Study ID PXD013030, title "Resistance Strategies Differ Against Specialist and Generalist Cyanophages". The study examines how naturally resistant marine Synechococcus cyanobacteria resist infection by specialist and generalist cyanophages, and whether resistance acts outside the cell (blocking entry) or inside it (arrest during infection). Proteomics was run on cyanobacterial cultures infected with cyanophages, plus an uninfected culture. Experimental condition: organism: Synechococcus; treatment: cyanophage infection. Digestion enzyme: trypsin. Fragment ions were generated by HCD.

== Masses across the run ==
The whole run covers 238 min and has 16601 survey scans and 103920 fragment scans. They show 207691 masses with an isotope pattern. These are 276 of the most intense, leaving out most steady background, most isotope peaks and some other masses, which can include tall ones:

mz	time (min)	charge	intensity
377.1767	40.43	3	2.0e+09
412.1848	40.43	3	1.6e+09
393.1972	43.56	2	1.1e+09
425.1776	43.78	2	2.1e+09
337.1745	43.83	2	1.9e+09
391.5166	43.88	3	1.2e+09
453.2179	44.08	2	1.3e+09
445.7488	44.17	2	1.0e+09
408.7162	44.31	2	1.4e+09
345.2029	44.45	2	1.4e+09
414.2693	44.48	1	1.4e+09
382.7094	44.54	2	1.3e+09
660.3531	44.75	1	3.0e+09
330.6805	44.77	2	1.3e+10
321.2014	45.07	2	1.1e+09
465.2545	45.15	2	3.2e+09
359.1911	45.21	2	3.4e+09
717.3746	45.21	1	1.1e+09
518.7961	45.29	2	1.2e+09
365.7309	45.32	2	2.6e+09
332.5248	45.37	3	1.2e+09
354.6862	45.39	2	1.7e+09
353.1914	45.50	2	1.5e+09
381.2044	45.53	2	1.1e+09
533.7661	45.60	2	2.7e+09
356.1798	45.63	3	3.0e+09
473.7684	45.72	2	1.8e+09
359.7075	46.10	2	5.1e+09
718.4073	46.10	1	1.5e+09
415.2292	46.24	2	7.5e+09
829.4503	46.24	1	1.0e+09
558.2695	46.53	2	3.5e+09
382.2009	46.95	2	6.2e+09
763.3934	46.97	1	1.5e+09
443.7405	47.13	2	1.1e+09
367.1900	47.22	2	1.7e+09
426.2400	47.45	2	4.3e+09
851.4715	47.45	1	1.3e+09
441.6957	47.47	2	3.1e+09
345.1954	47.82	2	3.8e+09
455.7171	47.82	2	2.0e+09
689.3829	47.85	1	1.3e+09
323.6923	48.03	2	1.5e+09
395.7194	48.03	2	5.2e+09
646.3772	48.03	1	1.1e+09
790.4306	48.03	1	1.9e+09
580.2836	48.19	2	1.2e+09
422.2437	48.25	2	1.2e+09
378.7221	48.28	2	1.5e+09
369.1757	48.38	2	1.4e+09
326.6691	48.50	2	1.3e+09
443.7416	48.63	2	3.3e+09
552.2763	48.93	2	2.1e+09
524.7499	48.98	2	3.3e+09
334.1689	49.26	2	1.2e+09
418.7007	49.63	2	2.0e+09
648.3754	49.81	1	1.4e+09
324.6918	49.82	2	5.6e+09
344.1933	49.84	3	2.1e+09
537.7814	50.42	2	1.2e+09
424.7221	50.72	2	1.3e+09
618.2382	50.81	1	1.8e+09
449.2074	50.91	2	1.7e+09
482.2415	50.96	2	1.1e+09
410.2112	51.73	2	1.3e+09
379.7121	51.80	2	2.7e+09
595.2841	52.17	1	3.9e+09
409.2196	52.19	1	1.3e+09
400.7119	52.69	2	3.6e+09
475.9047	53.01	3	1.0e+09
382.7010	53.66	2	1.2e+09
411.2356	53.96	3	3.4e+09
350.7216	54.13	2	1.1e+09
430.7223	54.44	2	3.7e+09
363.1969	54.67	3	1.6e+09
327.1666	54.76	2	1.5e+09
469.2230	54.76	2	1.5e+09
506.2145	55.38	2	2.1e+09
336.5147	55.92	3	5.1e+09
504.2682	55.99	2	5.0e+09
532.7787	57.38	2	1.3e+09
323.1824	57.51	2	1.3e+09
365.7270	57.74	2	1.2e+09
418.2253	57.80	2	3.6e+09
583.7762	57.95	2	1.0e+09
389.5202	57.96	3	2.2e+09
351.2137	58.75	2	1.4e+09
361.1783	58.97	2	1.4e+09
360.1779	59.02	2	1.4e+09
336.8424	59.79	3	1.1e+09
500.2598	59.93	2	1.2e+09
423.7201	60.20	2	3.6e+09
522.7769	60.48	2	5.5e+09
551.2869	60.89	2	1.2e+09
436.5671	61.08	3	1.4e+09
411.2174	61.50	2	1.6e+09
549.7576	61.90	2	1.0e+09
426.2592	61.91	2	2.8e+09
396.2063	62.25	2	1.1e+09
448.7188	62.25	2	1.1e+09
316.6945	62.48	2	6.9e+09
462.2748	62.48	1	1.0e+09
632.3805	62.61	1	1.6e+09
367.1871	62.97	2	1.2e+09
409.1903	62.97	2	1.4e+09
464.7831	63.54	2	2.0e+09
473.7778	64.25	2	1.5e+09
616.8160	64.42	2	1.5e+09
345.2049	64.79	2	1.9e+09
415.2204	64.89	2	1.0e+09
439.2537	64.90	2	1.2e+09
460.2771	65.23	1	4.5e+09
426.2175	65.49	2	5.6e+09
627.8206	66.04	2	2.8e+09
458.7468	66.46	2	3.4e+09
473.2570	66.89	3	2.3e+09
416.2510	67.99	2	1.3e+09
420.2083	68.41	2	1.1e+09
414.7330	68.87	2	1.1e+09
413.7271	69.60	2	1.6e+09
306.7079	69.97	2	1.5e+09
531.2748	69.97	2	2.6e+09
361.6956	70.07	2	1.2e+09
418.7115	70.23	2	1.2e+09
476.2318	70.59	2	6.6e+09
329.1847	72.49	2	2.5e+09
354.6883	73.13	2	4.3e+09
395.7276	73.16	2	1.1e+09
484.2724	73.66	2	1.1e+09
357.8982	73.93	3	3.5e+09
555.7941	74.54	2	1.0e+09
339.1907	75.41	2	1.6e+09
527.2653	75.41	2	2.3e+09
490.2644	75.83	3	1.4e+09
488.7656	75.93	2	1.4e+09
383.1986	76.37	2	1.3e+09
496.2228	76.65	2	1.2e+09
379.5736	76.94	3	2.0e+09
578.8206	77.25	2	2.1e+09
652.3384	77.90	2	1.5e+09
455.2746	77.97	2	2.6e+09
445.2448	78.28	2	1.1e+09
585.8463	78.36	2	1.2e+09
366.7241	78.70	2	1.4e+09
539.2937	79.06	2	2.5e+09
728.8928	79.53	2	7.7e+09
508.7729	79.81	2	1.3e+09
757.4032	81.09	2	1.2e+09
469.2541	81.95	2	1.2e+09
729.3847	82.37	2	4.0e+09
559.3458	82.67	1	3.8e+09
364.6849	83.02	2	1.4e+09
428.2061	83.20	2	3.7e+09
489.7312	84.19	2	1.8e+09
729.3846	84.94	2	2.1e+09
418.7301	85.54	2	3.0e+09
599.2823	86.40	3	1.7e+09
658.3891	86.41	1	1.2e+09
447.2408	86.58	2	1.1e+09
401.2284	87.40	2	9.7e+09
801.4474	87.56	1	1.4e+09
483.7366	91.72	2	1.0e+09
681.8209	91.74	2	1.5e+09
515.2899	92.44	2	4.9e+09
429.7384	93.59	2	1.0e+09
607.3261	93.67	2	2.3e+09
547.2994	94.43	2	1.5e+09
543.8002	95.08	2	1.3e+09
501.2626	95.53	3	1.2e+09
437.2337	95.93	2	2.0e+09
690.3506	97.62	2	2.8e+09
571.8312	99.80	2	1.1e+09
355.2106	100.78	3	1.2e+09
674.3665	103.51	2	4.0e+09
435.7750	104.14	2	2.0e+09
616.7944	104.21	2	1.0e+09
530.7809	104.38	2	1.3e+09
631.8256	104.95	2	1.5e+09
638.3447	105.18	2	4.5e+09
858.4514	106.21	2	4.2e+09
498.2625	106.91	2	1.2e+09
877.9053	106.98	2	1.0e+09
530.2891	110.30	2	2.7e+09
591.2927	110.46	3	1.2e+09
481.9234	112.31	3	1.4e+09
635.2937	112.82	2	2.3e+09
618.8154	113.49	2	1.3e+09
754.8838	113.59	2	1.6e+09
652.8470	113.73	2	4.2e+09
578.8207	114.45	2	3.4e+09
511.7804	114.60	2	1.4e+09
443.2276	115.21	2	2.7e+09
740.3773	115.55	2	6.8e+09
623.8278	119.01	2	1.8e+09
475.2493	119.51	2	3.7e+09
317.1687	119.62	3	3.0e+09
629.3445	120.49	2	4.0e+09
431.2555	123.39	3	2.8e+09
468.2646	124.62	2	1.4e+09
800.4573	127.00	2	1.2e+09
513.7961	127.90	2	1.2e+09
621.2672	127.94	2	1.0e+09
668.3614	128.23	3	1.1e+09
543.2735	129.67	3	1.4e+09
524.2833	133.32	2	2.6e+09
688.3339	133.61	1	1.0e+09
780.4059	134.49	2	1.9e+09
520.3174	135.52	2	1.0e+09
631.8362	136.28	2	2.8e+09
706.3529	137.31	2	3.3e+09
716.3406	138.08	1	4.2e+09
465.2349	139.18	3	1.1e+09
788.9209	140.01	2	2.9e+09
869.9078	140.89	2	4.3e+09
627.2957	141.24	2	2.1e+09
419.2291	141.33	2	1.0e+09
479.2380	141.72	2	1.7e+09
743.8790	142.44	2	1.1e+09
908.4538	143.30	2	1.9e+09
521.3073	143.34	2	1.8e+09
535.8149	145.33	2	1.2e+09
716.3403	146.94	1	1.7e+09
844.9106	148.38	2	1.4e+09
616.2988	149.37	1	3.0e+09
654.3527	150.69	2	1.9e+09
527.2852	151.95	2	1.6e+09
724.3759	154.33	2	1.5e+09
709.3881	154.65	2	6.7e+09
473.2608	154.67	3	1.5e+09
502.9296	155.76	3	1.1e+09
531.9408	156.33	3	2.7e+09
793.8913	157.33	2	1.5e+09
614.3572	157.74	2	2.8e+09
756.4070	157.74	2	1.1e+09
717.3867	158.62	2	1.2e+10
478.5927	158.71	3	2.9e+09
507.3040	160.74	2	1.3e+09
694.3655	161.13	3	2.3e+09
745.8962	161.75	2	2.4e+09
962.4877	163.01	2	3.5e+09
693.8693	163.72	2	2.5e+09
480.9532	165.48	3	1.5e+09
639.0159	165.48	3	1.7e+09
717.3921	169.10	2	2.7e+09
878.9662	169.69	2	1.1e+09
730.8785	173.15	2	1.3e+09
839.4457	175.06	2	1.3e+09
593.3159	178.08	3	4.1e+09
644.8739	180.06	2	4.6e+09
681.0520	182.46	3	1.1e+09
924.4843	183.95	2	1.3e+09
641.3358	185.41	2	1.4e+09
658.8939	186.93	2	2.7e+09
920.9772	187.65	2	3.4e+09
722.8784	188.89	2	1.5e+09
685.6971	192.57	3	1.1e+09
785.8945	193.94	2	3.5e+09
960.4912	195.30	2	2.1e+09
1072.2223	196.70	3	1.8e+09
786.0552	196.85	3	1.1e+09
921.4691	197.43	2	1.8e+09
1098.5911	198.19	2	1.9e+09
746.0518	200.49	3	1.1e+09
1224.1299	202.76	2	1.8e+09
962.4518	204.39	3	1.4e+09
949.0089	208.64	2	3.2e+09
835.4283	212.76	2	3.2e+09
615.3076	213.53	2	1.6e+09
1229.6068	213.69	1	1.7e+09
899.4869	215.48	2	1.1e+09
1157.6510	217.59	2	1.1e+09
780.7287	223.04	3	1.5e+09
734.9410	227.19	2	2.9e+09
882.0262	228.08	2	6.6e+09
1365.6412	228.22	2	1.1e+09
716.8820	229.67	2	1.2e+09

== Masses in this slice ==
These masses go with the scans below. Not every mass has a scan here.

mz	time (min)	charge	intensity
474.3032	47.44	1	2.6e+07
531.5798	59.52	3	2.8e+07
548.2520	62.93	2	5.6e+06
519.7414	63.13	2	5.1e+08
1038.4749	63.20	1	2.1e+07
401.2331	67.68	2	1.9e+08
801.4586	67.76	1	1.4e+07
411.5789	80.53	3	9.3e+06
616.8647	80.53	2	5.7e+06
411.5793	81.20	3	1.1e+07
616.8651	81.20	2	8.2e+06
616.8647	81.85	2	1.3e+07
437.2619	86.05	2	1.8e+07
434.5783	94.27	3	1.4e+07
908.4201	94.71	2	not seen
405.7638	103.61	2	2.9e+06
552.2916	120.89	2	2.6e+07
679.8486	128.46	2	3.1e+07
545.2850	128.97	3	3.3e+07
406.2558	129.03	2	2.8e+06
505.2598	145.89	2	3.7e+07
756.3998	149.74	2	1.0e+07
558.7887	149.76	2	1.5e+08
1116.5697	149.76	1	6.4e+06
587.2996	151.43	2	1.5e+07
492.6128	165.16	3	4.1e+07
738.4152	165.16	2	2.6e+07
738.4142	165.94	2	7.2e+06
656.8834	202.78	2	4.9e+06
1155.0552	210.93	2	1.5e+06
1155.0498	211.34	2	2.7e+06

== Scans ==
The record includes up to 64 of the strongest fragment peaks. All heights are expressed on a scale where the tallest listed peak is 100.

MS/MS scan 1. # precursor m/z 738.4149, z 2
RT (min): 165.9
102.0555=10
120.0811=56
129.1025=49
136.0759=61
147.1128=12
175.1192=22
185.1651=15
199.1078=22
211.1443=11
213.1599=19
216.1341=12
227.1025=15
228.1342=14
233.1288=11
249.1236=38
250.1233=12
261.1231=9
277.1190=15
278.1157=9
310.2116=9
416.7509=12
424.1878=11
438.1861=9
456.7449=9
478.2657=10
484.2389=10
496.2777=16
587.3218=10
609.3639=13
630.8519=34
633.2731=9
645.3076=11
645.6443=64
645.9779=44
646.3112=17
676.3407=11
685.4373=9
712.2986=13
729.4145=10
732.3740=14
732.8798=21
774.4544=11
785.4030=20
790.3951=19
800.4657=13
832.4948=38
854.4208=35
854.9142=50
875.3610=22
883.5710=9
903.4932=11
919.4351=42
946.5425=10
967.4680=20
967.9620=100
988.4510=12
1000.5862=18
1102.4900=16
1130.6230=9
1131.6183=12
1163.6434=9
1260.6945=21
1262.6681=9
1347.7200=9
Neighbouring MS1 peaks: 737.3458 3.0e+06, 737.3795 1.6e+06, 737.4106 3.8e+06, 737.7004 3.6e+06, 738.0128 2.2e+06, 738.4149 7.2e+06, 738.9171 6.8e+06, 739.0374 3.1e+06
Peptide candidates:
1) KSPYSIDLNLLGR (very high, 99%)
Labelled peaks: 175.1192 (y1); 685.4373 (y6); 800.4657 (y7); 1000.5862 (y9); 1163.6434 (y10); 1260.6945 (y11); 630.8519 (y11++); 1347.7200 (y12); 216.1341 (b2); 1131.6183 (b10); 199.1078 (b2-NH3); 729.4145 (prec-H2O++); 136.0759 (immonium Y)

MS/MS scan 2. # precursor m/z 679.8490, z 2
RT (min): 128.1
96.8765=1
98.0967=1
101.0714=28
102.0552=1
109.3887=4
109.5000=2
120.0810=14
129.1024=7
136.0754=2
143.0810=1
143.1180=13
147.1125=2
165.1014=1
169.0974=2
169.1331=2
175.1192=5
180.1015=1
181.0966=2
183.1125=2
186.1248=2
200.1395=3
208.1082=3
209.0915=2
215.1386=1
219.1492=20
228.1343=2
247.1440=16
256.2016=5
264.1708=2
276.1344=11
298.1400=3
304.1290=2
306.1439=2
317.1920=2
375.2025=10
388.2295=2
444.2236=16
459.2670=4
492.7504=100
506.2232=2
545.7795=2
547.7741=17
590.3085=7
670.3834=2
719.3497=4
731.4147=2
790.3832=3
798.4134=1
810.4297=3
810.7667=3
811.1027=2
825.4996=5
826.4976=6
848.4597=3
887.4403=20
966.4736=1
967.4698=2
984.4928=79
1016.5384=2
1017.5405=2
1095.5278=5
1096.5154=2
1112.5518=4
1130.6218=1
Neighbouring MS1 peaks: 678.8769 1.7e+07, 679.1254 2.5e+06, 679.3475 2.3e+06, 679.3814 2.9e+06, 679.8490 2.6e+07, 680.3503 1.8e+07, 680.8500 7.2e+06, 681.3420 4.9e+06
Peptide candidates:
1) VFQPPAEMAAAAR (very high, 99%)
Labelled peaks: 175.1192 (y1); 317.1920 (y3); 388.2295 (y4); 459.2670 (y5); 590.3085 (y6); 719.3497 (y7); 790.3832 (y8); 887.4403 (y9); 444.2236 (y9++); 984.4928 (y10); 492.7504 (y10++); 1112.5518 (y11); 247.1440 (b2); 375.2025 (b3); 966.4736 (y10-H2O); 967.4698 (y10-NH3); 547.7741 (y11-H2O++); 1095.5278 (b11-H2O); 1096.5154 (b11-NH3); 219.1492 (a2); 143.0810 (internal-AA); 169.0974 (internal-PA); 276.1344 (internal-FQ); 298.1400 (internal-PAE); 101.0714 (immonium Q); 102.0552 (immonium E); 120.0810 (immonium F)

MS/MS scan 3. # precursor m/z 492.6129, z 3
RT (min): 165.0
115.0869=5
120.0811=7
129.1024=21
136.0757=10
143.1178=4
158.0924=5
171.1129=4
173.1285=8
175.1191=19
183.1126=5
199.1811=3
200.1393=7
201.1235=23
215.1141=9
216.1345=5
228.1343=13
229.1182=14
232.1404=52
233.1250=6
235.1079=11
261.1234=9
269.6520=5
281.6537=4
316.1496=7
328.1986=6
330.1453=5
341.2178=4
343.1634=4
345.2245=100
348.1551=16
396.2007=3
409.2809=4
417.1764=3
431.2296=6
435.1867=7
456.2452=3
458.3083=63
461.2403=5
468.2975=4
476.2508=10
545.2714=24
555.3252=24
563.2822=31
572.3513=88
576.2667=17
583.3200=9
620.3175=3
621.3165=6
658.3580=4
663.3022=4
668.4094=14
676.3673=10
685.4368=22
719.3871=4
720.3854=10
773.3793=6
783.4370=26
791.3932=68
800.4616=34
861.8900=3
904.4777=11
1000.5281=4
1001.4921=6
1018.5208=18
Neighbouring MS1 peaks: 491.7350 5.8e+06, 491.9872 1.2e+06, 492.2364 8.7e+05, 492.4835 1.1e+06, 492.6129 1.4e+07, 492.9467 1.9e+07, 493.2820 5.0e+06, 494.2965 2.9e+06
Same neutral mass as scan 1, in a different charge state. The peaks in common include scan 1's b2, y1, y6 and y7.
Peptide candidates:
1) KSPYSIDLNLLGR (very high, 99%)
Labelled peaks: 175.1191 (y1); 232.1404 (y2); 345.2245 (y3); 458.3083 (y4); 572.3513 (y5); 685.4368 (y6); 800.4616 (y7); 216.1345 (b2); 476.2508 (b4); 563.2822 (b5); 676.3673 (b6); 791.3932 (b7); 396.2007 (b7++); 904.4777 (b8); 1018.5208 (b9); 158.0924 (y1-NH3); 215.1141 (y2-NH3); 328.1986 (y3-NH3); 555.3252 (y5-NH3); 668.4094 (y6-NH3); 783.4370 (y7-NH3); 545.2714 (b5-H2O); 658.3580 (b6-H2O); 773.3793 (b7-H2O); 1001.4921 (b9-NH3); 143.1178 (internal-LG-CO); 171.1129 (internal-LG); 173.1285 (internal-SI-CO); 183.1126 (internal-SI-H2O); 200.1393 (internal-LN-CO); 201.1235 (internal-SI); 228.1343 (internal-LN); 229.1182 (internal-ID); 261.1234 (internal-PY); 316.1496 (internal-SID); 330.1453 (internal-SPY-H2O); 341.2178 (internal-LNL); 343.1634 (internal-DLN); 348.1551 (internal-SPY); 435.1867 (internal-SPYS); 456.2452 (internal-IDLN); 461.2403 (internal-PYSI); 576.2667 (internal-PYSID); 136.0757 (immonium Y)

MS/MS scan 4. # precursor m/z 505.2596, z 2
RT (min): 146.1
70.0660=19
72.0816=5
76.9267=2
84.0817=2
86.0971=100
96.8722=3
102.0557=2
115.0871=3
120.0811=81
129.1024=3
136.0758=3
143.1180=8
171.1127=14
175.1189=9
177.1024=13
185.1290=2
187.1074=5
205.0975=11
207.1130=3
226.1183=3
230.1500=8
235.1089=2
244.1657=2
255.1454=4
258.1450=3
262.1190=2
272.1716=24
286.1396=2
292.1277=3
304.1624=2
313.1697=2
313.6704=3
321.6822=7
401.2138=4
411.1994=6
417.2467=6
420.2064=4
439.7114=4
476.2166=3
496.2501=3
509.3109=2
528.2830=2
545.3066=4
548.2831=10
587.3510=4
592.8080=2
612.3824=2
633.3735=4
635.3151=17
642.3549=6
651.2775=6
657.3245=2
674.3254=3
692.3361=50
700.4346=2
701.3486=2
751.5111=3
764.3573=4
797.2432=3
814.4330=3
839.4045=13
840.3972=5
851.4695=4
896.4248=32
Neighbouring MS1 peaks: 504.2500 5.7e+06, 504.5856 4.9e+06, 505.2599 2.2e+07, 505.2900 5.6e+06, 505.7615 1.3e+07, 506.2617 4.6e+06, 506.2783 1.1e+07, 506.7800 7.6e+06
Peptide candidates:
1) LGFGSFEPR (very high, 99%)
Labelled peaks: 175.1189 (y1); 272.1716 (y2); 401.2138 (y3); 548.2831 (y4); 635.3151 (y5); 692.3361 (y6); 839.4045 (y7); 420.2064 (y7++); 896.4248 (y8); 171.1127 (b2); 255.1454 (y2-NH3); 674.3254 (y6-H2O); 411.1994 (y7-H2O++); 439.7114 (y8-H2O++); 143.1180 (a2); 496.2501 (prec-H2O++); 177.1024 (internal-GF-CO); 205.0975 (internal-GF); 207.1130 (internal-SF-CO); 235.1089 (internal-SF); 262.1190 (internal-GFG); 292.1277 (internal-FGS); 70.0660 (immonium P); 86.0971 (immonium L/I); 102.0557 (immonium E); 120.0811 (immonium F)

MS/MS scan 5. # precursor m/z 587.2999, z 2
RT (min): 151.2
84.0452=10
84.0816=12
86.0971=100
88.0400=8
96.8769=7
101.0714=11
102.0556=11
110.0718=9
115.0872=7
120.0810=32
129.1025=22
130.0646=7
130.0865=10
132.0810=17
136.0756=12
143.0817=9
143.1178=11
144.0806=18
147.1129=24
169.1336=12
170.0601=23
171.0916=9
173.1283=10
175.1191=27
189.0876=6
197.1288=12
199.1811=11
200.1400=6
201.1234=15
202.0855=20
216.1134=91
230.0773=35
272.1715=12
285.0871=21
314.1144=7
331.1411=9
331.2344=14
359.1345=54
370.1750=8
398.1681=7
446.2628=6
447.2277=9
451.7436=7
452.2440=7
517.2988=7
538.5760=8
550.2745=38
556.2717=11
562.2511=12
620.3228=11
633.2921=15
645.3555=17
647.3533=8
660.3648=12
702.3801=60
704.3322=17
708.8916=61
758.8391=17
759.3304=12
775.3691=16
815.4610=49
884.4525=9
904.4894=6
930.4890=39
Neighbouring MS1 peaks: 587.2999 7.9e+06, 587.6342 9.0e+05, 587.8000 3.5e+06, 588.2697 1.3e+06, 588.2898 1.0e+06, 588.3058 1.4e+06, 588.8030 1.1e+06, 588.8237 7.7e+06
Peptide candidates:
1) [+57.0215]-WDLGGAADAIK (high, 85%)
Labelled peaks: 147.1129 (y1); 331.2344 (y3); 446.2628 (y4); 517.2988 (y5); 645.3555 (y7); 702.3801 (y8); 815.4610 (y9); 930.4890 (y10); 359.1345 (b2); 129.1025 (y1-H2O); 130.0865 (y1-NH3); 216.1134 (a1); 331.1411 (a2); 84.0816 (immonium K-NH3); 86.0971 (immonium L/I); 88.0400 (immonium D)

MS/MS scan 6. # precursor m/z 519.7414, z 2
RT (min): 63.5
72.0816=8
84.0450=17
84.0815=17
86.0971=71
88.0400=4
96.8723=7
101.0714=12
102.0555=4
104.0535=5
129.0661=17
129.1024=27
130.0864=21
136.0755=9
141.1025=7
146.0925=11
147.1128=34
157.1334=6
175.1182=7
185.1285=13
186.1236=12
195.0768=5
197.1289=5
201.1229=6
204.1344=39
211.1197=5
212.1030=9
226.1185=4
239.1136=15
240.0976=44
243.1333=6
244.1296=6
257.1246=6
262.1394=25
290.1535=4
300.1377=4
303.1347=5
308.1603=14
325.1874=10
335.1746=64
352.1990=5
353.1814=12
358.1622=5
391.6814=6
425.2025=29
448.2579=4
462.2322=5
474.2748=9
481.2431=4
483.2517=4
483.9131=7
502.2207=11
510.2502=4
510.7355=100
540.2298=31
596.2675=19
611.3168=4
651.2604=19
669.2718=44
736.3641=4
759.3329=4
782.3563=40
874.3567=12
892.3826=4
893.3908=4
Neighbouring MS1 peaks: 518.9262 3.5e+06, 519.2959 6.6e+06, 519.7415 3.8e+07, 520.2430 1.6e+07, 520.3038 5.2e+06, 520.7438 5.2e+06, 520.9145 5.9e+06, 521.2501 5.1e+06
Peptide candidates:
1) QQIEDYDK (very high, 99%)
Labelled peaks: 147.1128 (y1); 262.1394 (y2); 425.2025 (y3); 540.2298 (y4); 669.2718 (y5); 782.3563 (y6); 391.6814 (y6++); 257.1246 (b2); 129.1024 (y1-H2O); 130.0864 (y1-NH3); 244.1296 (y2-H2O); 651.2604 (y5-H2O); 893.3908 (y7-NH3); 239.1136 (b2-H2O); 240.0976 (b2-NH3); 352.1990 (b3-H2O); 353.1814 (b3-NH3); 481.2431 (b4-H2O); 596.2675 (b5-H2O); 759.3329 (b6-H2O); 874.3567 (b7-H2O); 101.0714 (a1); 510.7355 (prec-H2O++); 243.1333 (internal-IE); 358.1622 (internal-IED); 84.0450 (immonium E-H2O); 84.0815 (immonium K-NH3); 86.0971 (immonium L/I); 88.0400 (immonium D); 102.0555 (immonium E); 136.0755 (immonium Y)

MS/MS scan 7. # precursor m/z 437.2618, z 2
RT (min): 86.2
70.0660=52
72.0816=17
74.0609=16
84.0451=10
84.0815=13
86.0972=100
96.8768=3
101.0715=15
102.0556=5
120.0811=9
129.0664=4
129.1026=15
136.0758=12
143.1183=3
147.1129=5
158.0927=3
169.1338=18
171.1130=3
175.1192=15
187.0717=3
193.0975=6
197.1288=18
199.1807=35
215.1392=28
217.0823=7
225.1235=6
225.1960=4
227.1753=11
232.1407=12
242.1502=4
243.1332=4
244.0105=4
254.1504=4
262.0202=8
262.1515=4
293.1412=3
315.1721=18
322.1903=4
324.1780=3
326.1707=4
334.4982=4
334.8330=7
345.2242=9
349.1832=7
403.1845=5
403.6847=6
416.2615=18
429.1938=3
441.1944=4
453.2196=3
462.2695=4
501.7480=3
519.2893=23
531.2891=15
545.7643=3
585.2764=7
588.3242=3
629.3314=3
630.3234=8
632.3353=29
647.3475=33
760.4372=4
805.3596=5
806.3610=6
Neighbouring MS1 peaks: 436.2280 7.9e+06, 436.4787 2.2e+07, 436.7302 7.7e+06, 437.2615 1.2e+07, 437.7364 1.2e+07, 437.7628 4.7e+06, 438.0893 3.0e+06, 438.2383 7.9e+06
Peptide candidates:
1) LLQGLSSR (very high, 99%)
Labelled peaks: 175.1192 (y1); 262.1515 (y2); 349.1832 (y3); 462.2695 (y4); 519.2893 (y5); 647.3475 (y6); 324.1780 (y6++); 760.4372 (y7); 227.1753 (b2); 158.0927 (y1-NH3); 629.3314 (y6-H2O); 630.3234 (y6-NH3); 315.1721 (y6-H2O++); 199.1807 (a2); 84.0451 (immonium Q-NH3); 86.0972 (immonium L/I); 101.0715 (immonium Q)

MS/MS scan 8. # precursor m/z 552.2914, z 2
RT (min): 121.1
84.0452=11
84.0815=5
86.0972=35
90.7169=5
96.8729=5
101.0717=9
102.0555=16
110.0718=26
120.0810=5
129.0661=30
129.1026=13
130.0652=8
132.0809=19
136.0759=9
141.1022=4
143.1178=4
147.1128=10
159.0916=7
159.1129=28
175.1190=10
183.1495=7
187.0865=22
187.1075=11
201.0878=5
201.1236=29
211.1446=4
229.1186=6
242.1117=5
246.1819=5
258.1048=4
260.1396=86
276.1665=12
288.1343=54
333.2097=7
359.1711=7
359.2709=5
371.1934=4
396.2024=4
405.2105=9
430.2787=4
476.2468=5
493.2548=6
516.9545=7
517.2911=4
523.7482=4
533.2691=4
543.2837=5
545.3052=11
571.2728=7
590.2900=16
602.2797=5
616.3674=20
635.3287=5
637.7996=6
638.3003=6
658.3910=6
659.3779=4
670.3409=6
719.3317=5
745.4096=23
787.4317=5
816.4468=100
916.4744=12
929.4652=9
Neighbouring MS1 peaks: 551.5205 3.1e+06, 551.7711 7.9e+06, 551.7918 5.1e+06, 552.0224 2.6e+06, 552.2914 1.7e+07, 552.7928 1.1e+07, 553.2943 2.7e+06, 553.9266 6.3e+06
Peptide candidates:
1) TWAEGAELVK (very high, 99%)
Labelled peaks: 147.1128 (y1); 246.1819 (y2); 616.3674 (y6); 745.4096 (y7); 816.4468 (y8); 288.1343 (b2); 359.1711 (b3); 129.1026 (y1-H2O); 493.2548 (y9-NH3++); 260.1396 (a2); 543.2837 (prec-H2O++); 101.0717 (internal-GA-CO); 129.0661 (internal-GA); 201.0878 (internal-AE); 371.1934 (internal-GAEL); 84.0452 (immonium E-H2O); 84.0815 (immonium K-NH3); 86.0972 (immonium L/I); 102.0555 (immonium E); 159.0916 (immonium W)

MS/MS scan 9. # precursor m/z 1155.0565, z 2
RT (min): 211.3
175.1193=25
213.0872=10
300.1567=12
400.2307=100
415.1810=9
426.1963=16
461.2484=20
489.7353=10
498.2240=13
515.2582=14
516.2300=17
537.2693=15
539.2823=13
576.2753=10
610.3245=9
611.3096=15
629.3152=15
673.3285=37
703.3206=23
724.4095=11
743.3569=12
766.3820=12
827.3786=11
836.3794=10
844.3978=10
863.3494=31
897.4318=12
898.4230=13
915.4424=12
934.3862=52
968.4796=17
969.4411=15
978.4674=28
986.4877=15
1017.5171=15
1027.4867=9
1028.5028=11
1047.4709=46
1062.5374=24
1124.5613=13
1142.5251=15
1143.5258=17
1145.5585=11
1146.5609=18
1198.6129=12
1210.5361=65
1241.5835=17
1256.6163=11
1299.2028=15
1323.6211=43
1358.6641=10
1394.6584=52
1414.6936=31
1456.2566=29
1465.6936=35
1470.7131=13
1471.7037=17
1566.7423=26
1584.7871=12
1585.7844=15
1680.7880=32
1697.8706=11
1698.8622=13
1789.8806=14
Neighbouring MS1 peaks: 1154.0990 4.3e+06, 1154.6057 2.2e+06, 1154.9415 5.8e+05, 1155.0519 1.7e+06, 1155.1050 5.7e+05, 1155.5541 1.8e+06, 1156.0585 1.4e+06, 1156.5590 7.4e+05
Peptide candidates:
1) LADDTLNTAALYLAC[+57.0215]GMDPQR (high, 90%)
Labelled peaks: 175.1193 (y1); 400.2307 (y3); 515.2582 (y4); 703.3206 (y6); 863.3494 (y7); 934.3862 (y8); 1047.4709 (y9); 1210.5361 (y10); 1323.6211 (y11); 1394.6584 (y12); 1465.6936 (y13); 1566.7423 (y14); 1680.7880 (y15); 897.4318 (y16++); 300.1567 (b3); 415.1810 (b4); 516.2300 (b5); 629.3152 (b6); 743.3569 (b7); 844.3978 (b8); 915.4424 (b9); 986.4877 (b10); 498.2240 (b5-H2O); 611.3096 (b6-H2O); 827.3786 (b8-NH3); 898.4230 (b9-NH3); 213.0872 (internal-DP)

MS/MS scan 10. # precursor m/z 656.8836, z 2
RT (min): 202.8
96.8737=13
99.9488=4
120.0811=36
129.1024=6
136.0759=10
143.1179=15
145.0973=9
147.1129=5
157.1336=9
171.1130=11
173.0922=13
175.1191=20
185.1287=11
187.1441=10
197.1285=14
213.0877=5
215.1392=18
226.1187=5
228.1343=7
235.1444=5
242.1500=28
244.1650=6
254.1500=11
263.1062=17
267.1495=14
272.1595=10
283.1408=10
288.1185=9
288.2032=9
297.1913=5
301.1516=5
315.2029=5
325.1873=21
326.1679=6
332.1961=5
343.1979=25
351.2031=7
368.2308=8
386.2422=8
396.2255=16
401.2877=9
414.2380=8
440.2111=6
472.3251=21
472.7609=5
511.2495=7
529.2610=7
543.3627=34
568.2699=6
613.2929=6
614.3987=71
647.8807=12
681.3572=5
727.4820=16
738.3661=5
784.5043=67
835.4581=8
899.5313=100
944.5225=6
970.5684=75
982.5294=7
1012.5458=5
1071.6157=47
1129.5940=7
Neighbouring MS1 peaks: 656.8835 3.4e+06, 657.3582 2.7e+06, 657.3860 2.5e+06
Peptide candidates:
1) AGLTADGLAAALLR (very high, 99%)
Labelled peaks: 175.1191 (y1); 288.2032 (y2); 401.2877 (y3); 472.3251 (y4); 543.3627 (y5); 614.3987 (y6); 727.4820 (y7); 784.5043 (y8); 899.5313 (y9); 970.5684 (y10); 1071.6157 (y11); 242.1500 (b3); 343.1979 (b4); 414.2380 (b5); 529.2610 (b6); 325.1873 (b4-H2O); 396.2255 (b5-H2O); 511.2495 (b6-H2O); 568.2699 (b7-H2O); 681.3572 (b8-H2O); 315.2029 (a4); 386.2422 (a5); 647.8807 (prec-H2O++); 143.1179 (internal-GL-CO); 145.0973 (internal-TA-CO); 171.1130 (internal-GL); 173.0922 (internal-TA); 187.1441 (internal-LT-CO); 197.1285 (internal-LT-H2O); 215.1392 (internal-LT); 254.1500 (internal-GLT-H2O); 272.1595 (internal-GLT); 288.1185 (internal-TAD)
Probable second peptide in the scan: IAFFTETFLPK (2+, m/z 657.36): 147.1129 (y1); 185.1287 (b2); 244.1650 (y2); 332.1961 (b3); 835.4581 (y7); 982.5294 (y8); 1129.5940 (y9)

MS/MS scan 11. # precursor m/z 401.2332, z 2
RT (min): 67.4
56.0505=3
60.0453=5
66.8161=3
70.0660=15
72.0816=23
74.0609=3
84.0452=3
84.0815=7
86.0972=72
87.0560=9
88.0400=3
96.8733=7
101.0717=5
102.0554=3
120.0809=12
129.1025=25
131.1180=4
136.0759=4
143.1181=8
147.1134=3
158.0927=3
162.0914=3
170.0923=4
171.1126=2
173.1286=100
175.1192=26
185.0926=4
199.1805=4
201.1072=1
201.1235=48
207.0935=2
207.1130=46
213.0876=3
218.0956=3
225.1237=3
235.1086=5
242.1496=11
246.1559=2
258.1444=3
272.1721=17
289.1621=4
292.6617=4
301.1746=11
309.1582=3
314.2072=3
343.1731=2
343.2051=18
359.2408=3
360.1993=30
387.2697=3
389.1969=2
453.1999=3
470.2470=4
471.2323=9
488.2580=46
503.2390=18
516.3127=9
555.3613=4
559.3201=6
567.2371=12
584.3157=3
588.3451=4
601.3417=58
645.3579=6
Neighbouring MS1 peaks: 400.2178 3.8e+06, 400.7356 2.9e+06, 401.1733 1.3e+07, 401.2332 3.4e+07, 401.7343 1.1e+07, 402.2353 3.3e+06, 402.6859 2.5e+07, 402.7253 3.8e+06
Peptide candidates:
1) SLLQANR (very high, 99%)
Labelled peaks: 175.1192 (y1); 289.1621 (y2); 360.1993 (y3); 488.2580 (y4); 601.3417 (y5); 301.1746 (y5++); 201.1235 (b2); 314.2072 (b3); 158.0927 (y1-NH3); 343.1731 (y3-NH3); 470.2470 (y4-H2O); 471.2323 (y4-NH3); 584.3157 (y5-NH3); 292.6617 (y5-NH3++); 60.0453 (a1); 173.1286 (a2); 242.1496 (internal-LQ); 84.0452 (immonium Q-NH3); 86.0972 (immonium L/I); 87.0560 (immonium N); 101.0717 (immonium Q)

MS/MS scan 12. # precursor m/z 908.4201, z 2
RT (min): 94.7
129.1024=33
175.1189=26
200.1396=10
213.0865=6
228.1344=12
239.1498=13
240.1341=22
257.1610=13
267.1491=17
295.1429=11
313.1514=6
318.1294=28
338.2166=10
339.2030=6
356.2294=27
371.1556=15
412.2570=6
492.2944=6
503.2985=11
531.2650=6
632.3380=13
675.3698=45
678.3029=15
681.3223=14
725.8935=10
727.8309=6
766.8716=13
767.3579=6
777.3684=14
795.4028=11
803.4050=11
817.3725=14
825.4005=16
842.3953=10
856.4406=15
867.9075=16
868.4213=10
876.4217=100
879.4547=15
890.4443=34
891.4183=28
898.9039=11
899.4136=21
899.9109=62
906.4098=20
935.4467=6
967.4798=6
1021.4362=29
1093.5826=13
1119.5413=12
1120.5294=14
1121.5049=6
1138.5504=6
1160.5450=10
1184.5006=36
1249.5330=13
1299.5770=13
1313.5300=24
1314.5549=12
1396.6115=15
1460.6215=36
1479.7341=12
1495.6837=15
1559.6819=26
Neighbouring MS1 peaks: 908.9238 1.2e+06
Peptide candidates:
1) KQVFEYDEVM[+15.9949]NNQR (very high, 99%)
Labelled peaks: 175.1189 (y1); 531.2650 (y4); 678.3029 (y5); 777.3684 (y6); 906.4098 (y7); 1021.4362 (y8); 1184.5006 (y9); 1460.6215 (y11); 1559.6819 (y12); 257.1610 (b2); 356.2294 (b3); 503.2985 (b4); 632.3380 (b5); 795.4028 (b6); 1138.5504 (b9); 1396.6115 (y11-CH4SO); 1495.6837 (y12-CH4SO); 239.1498 (b2-H2O); 240.1341 (b2-NH3); 338.2166 (b3-H2O); 339.2030 (b3-NH3); 1120.5294 (b9-H2O); 876.4217 (prec-CH4SO++); 899.4136 (prec-H2O++); 899.9109 (prec-NH3++); 200.1396 (internal-QV-CO); 228.1344 (internal-QV)

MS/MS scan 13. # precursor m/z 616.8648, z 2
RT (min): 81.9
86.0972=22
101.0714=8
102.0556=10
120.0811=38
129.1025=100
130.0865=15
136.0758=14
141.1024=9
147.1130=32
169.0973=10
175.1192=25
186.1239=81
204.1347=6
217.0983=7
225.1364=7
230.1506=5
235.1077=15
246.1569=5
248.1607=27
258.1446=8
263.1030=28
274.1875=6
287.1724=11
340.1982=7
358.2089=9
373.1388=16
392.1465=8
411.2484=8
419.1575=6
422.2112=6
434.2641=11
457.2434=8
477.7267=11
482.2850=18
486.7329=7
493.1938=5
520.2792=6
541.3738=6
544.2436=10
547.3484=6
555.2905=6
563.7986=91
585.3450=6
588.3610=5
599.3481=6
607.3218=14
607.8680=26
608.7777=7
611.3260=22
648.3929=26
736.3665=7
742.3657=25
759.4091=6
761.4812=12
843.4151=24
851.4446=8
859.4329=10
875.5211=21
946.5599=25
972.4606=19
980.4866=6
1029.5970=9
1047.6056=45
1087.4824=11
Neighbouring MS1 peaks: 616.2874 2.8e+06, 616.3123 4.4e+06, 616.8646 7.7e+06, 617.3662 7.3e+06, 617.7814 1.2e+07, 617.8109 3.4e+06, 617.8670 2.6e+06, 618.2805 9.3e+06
Peptide candidates:
1) GKTANITLSVTK (very high, 99%)
Labelled peaks: 147.1130 (y1); 248.1607 (y2); 434.2641 (y4); 547.3484 (y5); 648.3929 (y6); 761.4812 (y7); 875.5211 (y8); 946.5599 (y9); 1047.6056 (y10); 588.3610 (y11++); 186.1239 (b2); 287.1724 (b3); 358.2089 (b4); 129.1025 (y1-H2O); 130.0865 (y1-NH3); 230.1506 (y2-H2O); 1029.5970 (y10-H2O); 169.0973 (b2-NH3); 340.1982 (b4-H2O); 86.0972 (immonium L/I)
Probable second peptide in the scan: FDETMEAHVR (2+, m/z 617.78): 175.1192 (y1); 263.1030 (b2); 274.1875 (y2); 392.1465 (b3); 411.2484 (y3); 482.2850 (y4); 493.1938 (b4); 611.3260 (y5); 742.3657 (y6); 843.4151 (y7); 972.4606 (y8); 1087.4824 (y9)

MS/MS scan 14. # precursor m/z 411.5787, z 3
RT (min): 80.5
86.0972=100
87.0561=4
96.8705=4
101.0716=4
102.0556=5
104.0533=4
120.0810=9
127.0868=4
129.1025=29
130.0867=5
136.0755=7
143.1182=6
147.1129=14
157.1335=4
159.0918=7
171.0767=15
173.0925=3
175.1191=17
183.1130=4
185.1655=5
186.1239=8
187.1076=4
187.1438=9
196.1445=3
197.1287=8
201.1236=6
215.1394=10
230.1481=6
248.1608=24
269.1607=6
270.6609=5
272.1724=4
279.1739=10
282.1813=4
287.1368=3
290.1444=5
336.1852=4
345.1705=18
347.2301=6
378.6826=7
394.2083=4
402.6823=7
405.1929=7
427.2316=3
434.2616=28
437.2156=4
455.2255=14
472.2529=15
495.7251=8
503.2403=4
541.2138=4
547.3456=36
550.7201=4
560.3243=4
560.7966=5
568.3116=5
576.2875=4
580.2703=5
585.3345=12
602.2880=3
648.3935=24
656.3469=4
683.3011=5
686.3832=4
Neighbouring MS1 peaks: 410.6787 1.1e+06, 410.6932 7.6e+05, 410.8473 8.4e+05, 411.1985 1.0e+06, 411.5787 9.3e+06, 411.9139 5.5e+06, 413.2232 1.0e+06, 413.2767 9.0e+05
Same neutral mass as scan 13, in a different charge state. Recurring here: that scan's b2, y1, y2, y4, y5 and y6.
Peptide candidates:
1) GKTANITLSVTK (very high, 99%)
Labelled peaks: 147.1129 (y1); 248.1608 (y2); 347.2301 (y3); 434.2616 (y4); 547.3456 (y5); 648.3935 (y6); 186.1239 (b2); 472.2529 (b5); 585.3345 (b6); 686.3832 (b7); 129.1025 (y1-H2O); 130.0867 (y1-NH3); 230.1481 (y2-H2O); 269.1607 (b3-H2O); 455.2255 (b5-NH3); 568.3116 (b6-NH3); 173.0925 (internal-TA); 183.1130 (internal-LS-H2O); 187.1076 (internal-SV); 187.1438 (internal-IT-CO); 197.1287 (internal-IT-H2O); 201.1236 (internal-LS); 215.1394 (internal-IT); 287.1368 (internal-TAN); 86.0972 (immonium L/I); 87.0561 (immonium N)

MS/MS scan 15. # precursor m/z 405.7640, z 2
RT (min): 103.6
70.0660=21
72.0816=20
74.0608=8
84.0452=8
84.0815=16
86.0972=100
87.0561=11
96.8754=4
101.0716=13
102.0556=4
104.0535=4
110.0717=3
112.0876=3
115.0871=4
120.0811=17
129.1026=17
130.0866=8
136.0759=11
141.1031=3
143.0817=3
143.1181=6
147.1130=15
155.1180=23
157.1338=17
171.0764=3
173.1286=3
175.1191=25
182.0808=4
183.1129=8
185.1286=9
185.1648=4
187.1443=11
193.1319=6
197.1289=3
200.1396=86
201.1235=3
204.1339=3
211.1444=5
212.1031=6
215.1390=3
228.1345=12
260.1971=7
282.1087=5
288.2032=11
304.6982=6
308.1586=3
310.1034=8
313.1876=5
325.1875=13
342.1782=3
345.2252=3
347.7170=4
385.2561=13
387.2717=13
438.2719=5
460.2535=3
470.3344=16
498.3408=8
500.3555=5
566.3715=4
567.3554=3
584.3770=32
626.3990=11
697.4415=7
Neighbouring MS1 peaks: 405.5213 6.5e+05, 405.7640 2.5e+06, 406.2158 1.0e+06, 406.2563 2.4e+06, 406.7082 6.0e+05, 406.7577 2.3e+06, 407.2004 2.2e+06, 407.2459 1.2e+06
Peptide candidates:
1) LAQIPLR (very high, 99%)
Labelled peaks: 175.1191 (y1); 288.2032 (y2); 385.2561 (y3); 498.3408 (y4); 626.3990 (y5); 697.4415 (y6); 185.1286 (b2); 313.1876 (b3); 157.1338 (a2); 70.0660 (immonium P); 84.0452 (immonium Q-NH3); 86.0972 (immonium L/I); 101.0716 (immonium Q); 112.0876 (immonium R-NH3)

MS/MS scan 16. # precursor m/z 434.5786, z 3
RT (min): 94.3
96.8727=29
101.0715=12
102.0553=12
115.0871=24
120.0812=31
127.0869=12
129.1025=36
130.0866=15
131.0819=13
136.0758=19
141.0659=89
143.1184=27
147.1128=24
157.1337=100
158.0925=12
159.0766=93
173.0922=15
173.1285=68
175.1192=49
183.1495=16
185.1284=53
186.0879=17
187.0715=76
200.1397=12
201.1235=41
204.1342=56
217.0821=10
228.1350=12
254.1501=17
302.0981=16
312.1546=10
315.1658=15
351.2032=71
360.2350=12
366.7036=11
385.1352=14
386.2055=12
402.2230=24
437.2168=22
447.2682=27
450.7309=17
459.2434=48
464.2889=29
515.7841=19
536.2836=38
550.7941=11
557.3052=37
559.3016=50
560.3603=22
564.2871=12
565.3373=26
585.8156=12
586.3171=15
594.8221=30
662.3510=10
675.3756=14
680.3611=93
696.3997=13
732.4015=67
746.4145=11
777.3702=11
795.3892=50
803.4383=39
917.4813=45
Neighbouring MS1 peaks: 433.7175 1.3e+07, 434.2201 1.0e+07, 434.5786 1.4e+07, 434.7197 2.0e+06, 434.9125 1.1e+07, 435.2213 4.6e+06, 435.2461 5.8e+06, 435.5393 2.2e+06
Peptide candidates:
1) LASLNAGDLSGKR (very high, 99%)
Labelled peaks: 175.1192 (y1); 360.2350 (y3); 447.2682 (y4); 675.3756 (y6); 732.4015 (y7); 366.7036 (y7++); 803.4383 (y8); 402.2230 (y8++); 917.4813 (y9); 459.2434 (y9++); 515.7841 (y10++); 559.3016 (y11++); 594.8221 (y12++); 185.1284 (b2); 158.0925 (y1-NH3); 450.7309 (y9-NH3++); 550.7941 (y11-NH3++); 585.8156 (y12-H2O++); 254.1501 (b3-H2O); 157.1337 (a2); 315.1658 (internal-SLN); 386.2055 (internal-ASLN); 586.3171 (y12-H2O++ iso1)

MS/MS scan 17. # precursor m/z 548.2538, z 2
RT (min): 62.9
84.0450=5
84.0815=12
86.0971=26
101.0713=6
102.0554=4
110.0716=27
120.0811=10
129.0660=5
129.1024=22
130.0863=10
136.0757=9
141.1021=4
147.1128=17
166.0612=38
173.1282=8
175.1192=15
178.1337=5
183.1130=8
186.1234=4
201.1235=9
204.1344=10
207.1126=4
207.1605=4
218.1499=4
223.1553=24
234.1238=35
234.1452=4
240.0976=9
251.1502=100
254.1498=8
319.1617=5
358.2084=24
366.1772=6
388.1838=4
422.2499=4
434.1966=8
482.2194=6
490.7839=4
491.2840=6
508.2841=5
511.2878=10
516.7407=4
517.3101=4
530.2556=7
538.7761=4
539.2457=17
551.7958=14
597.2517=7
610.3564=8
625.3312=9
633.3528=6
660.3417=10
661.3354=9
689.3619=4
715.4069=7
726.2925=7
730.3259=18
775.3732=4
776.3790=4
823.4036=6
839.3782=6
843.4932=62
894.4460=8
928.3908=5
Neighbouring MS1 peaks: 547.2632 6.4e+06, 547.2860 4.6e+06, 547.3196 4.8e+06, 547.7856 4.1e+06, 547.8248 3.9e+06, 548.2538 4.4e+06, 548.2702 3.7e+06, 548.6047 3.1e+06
Relative to scan 6, the neutral mass is about 57.02 Da heavier. Recurring here: that scan's y1. Shifted by that mass: scan 6's y2 to 319.1617, y3 to 482.2194, y4 to 597.2517, y5 to 726.2925, y6 to 839.3782.
Peptide candidates:
1) QQIEDYD[+57.0215]K (moderate, 75%)
Labelled peaks: 147.1128 (y1); 319.1617 (y2); 482.2194 (y3); 597.2517 (y4); 726.2925 (y5); 839.3782 (y6); 129.1024 (y1-H2O); 130.0863 (y1-NH3); 240.0976 (b2-NH3); 101.0713 (a1); 539.2457 (prec-H2O++); 84.0450 (immonium E-H2O); 84.0815 (immonium K-NH3); 86.0971 (immonium L/I); 102.0554 (immonium E); 136.0757 (immonium Y)

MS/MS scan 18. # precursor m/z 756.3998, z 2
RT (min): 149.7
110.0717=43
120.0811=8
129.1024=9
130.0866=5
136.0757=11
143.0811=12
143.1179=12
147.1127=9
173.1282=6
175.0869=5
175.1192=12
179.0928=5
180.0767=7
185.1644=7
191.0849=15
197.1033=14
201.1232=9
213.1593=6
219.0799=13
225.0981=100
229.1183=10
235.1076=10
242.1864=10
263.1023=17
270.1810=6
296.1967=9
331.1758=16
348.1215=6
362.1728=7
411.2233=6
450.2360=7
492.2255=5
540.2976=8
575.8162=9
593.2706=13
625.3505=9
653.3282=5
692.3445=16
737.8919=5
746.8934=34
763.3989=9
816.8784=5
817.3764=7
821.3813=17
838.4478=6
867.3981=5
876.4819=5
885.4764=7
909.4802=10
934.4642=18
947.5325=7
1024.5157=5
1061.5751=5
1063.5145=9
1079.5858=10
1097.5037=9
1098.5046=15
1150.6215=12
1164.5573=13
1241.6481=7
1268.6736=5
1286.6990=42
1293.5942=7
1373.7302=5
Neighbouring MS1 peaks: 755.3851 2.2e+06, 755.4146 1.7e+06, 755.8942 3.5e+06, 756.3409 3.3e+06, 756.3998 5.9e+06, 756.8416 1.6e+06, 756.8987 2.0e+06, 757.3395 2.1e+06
Peptide candidates:
1) DFVAGLAK[+57.0215]SDLYR (moderate, 75%)
Labelled peaks: 175.1192 (y1); 653.3282 (y5); 838.4478 (y6); 909.4802 (y7); 1079.5858 (y9); 540.2976 (y9++); 1150.6215 (y10); 575.8162 (y10++); 625.3505 (y11++); 263.1023 (b2); 362.1728 (b3); 1061.5751 (y9-H2O); 235.1076 (a2); 120.0811 (immonium F); 136.0757 (immonium Y)

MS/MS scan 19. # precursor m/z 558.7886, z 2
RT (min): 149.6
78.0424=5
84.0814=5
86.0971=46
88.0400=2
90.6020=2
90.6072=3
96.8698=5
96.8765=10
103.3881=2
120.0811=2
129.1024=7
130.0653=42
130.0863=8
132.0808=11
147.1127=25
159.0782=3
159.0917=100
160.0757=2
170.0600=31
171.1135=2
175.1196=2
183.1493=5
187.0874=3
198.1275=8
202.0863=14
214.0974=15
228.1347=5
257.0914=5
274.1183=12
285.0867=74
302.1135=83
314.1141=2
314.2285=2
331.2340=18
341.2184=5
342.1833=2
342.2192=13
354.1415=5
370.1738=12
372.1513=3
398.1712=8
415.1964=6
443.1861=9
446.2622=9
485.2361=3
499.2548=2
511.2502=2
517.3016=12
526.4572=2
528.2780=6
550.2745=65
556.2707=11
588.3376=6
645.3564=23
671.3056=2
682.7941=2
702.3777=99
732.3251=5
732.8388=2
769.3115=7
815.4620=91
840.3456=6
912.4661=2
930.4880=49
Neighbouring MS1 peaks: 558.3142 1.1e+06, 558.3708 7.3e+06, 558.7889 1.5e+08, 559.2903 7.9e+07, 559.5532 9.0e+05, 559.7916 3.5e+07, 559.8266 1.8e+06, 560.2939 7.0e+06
Against scan 5, the neutral mass is about 57.02 Da lighter. Shared peaks include scan 5's y1, y3, y4, y5, y7, y8, y9 and y10. Moved by the same mass: that scan's b2 to 302.1135.
Peptide candidates:
1) WDLGGAADAIK (very high, 99%)
Labelled peaks: 147.1127 (y1); 331.2340 (y3); 446.2622 (y4); 517.3016 (y5); 588.3376 (y6); 645.3564 (y7); 702.3777 (y8); 815.4620 (y9); 930.4880 (y10); 302.1135 (b2); 415.1964 (b3); 129.1024 (y1-H2O); 130.0863 (y1-NH3); 274.1183 (a2); 550.2745 (prec-NH3++); 171.1135 (internal-LG); 228.1347 (internal-LGG); 84.0814 (immonium K-NH3); 86.0971 (immonium L/I); 88.0400 (immonium D); 159.0917 (immonium W)

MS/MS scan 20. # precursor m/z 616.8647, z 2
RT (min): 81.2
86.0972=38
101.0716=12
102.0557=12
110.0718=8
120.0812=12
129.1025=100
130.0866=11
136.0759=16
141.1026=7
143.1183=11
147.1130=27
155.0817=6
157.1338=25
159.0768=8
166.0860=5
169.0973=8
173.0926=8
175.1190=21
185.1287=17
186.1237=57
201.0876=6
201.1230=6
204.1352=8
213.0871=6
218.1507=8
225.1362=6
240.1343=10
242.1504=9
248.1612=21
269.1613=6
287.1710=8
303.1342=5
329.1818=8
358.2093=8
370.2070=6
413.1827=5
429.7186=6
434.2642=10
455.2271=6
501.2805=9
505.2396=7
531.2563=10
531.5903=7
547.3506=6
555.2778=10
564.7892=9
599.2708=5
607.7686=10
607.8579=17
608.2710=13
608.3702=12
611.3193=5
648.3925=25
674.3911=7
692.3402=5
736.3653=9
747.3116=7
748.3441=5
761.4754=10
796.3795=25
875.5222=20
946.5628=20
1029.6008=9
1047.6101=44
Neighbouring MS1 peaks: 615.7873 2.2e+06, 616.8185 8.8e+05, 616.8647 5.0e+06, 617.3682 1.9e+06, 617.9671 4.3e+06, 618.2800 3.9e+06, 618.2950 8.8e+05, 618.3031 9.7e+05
Same precursor as scan 13. Recurring here: scan 13's y2, y4, y5, y6, y7, y8, y9 and y10.
Peptide candidates:
1) GKTANITLSVTK (very high, 99%)
Labelled peaks: 147.1130 (y1); 248.1612 (y2); 434.2642 (y4); 547.3506 (y5); 648.3925 (y6); 761.4754 (y7); 875.5222 (y8); 946.5628 (y9); 1047.6101 (y10); 186.1237 (b2); 287.1710 (b3); 358.2093 (b4); 129.1025 (y1-H2O); 130.0866 (y1-NH3); 1029.6008 (y10-H2O); 169.0973 (b2-NH3); 269.1613 (b3-H2O); 455.2271 (b5-NH3); 607.8579 (prec-H2O++); 155.0817 (internal-TA-H2O); 173.0926 (internal-TA); 201.1230 (internal-LS); 329.1818 (internal-NIT); 86.0972 (immonium L/I)

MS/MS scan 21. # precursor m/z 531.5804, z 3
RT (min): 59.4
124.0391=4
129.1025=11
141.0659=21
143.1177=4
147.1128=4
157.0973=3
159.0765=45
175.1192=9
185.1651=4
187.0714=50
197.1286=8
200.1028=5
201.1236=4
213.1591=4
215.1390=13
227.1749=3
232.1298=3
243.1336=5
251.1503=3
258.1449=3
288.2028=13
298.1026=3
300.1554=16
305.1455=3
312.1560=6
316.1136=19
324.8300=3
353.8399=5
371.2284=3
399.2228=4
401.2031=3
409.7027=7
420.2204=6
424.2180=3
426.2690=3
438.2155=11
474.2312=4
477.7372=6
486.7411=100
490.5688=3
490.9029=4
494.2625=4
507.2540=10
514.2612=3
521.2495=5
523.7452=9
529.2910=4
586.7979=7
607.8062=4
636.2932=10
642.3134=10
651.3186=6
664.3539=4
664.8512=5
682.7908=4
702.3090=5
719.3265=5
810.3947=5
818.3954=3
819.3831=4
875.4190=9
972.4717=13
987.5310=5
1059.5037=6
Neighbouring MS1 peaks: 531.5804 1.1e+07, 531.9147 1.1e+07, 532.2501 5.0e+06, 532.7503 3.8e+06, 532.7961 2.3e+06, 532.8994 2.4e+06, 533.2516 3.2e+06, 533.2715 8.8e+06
Peptide candidates: unidentified

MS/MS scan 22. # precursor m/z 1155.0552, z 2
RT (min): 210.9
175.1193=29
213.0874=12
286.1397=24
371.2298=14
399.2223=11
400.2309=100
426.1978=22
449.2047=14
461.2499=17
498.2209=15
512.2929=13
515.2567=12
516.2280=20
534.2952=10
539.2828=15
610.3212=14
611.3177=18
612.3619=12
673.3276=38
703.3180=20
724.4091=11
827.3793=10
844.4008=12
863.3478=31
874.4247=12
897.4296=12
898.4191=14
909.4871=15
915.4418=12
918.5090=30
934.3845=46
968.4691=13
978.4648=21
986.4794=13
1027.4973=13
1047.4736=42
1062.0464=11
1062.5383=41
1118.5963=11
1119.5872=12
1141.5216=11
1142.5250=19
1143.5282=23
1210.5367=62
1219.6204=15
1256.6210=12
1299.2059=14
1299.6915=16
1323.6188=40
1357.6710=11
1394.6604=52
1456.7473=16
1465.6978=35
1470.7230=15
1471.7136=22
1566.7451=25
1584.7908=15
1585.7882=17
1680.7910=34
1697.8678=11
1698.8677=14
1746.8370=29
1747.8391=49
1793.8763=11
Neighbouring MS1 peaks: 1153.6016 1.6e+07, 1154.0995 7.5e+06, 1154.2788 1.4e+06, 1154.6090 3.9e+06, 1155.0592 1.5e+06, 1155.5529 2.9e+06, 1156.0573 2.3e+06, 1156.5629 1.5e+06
Same precursor as scan 9 and at about the same time. The peaks in common include scan 9's y9, y10, y11, y12, y13, y14, y15 and y16++.
Peptide candidates:
1) LADDTLNTAALYLAC[+57.0215]GMDPQR (very high, 99%)
Labelled peaks: 175.1193 (y1); 400.2309 (y3); 515.2567 (y4); 703.3180 (y6); 863.3478 (y7); 934.3845 (y8); 1047.4736 (y9); 1210.5367 (y10); 1323.6188 (y11); 1394.6604 (y12); 1465.6978 (y13); 1566.7451 (y14); 1680.7910 (y15); 1793.8763 (y16); 897.4296 (y16++); 516.2280 (b5); 844.4008 (b8); 915.4418 (b9); 986.4794 (b10); 498.2209 (b5-H2O); 827.3793 (b8-NH3); 898.4191 (b9-NH3); 968.4691 (b10-H2O); 213.0874 (internal-DP)

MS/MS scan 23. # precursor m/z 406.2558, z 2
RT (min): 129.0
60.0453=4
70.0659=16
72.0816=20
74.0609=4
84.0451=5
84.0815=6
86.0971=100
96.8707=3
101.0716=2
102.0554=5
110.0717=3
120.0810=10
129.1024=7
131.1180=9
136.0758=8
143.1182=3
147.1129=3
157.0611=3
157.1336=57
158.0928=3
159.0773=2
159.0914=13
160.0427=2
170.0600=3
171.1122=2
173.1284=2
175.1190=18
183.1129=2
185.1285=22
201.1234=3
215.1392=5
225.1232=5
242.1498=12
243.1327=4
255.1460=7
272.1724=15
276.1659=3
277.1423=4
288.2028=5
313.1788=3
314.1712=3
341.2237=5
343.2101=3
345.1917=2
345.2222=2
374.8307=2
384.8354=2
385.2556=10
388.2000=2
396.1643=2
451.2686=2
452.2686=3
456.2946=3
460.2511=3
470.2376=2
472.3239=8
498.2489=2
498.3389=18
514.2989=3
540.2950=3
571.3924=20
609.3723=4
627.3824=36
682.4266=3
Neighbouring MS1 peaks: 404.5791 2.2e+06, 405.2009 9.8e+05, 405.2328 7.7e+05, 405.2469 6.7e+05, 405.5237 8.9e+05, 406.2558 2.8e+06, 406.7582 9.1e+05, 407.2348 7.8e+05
Relative to scan 15, the neutral mass is about 0.98 Da heavier. The peaks in common include that scan's b2, y1, y2, y3 and y4. Shifted by that mass: that scan's b3 to 314.1712, y5 to 627.3824.
Peptide candidates:
1) LAQ[+0.9840]IPLR (very high, 98%)
Labelled peaks: 175.1190 (y1); 288.2028 (y2); 385.2556 (y3); 498.3389 (y4); 627.3824 (y5); 185.1285 (b2); 314.1712 (b3); 158.0928 (y1-NH3); 157.1336 (a2); 215.1392 (internal-Q[+0.9840]I-CO); 243.1327 (internal-Q[+0.9840]I); 70.0659 (immonium P); 86.0971 (immonium L/I)

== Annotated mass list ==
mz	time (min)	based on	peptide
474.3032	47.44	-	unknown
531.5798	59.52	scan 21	unknown
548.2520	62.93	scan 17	QQIEDYD[+57.0215]K (uncertain)
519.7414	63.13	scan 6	QQIEDYDK
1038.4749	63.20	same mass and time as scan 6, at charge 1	QQIEDYDK
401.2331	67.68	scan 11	SLLQANR
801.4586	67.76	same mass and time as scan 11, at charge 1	SLLQANR
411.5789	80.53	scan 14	GKTANITLSVTK
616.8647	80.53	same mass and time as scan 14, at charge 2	GKTANITLSVTK
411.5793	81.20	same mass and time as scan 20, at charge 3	GKTANITLSVTK
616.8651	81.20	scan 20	GKTANITLSVTK
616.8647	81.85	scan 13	GKTANITLSVTK
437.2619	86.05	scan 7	LLQGLSSR
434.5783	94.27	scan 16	LASLNAGDLSGKR
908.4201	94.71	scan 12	KQVFEYDEVM[+15.9949]NNQR
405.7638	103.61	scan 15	LAQIPLR
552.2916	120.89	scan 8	TWAEGAELVK
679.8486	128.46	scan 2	VFQPPAEMAAAAR
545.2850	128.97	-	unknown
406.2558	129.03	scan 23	LAQ[+0.9840]IPLR
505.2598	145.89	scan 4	LGFGSFEPR
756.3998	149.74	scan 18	DFVAGLAK[+57.0215]SDLYR (uncertain)
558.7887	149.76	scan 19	WDLGGAADAIK
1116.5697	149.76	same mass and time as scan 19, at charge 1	WDLGGAADAIK
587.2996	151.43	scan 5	[+57.0215]-WDLGGAADAIK
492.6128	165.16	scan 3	KSPYSIDLNLLGR
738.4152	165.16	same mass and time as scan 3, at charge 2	KSPYSIDLNLLGR
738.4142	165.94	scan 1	KSPYSIDLNLLGR
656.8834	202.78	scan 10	AGLTADGLAAALLR
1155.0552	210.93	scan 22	LADDTLNTAALYLAC[+57.0215]GMDPQR
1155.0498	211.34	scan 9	LADDTLNTAALYLAC[+57.0215]GMDPQR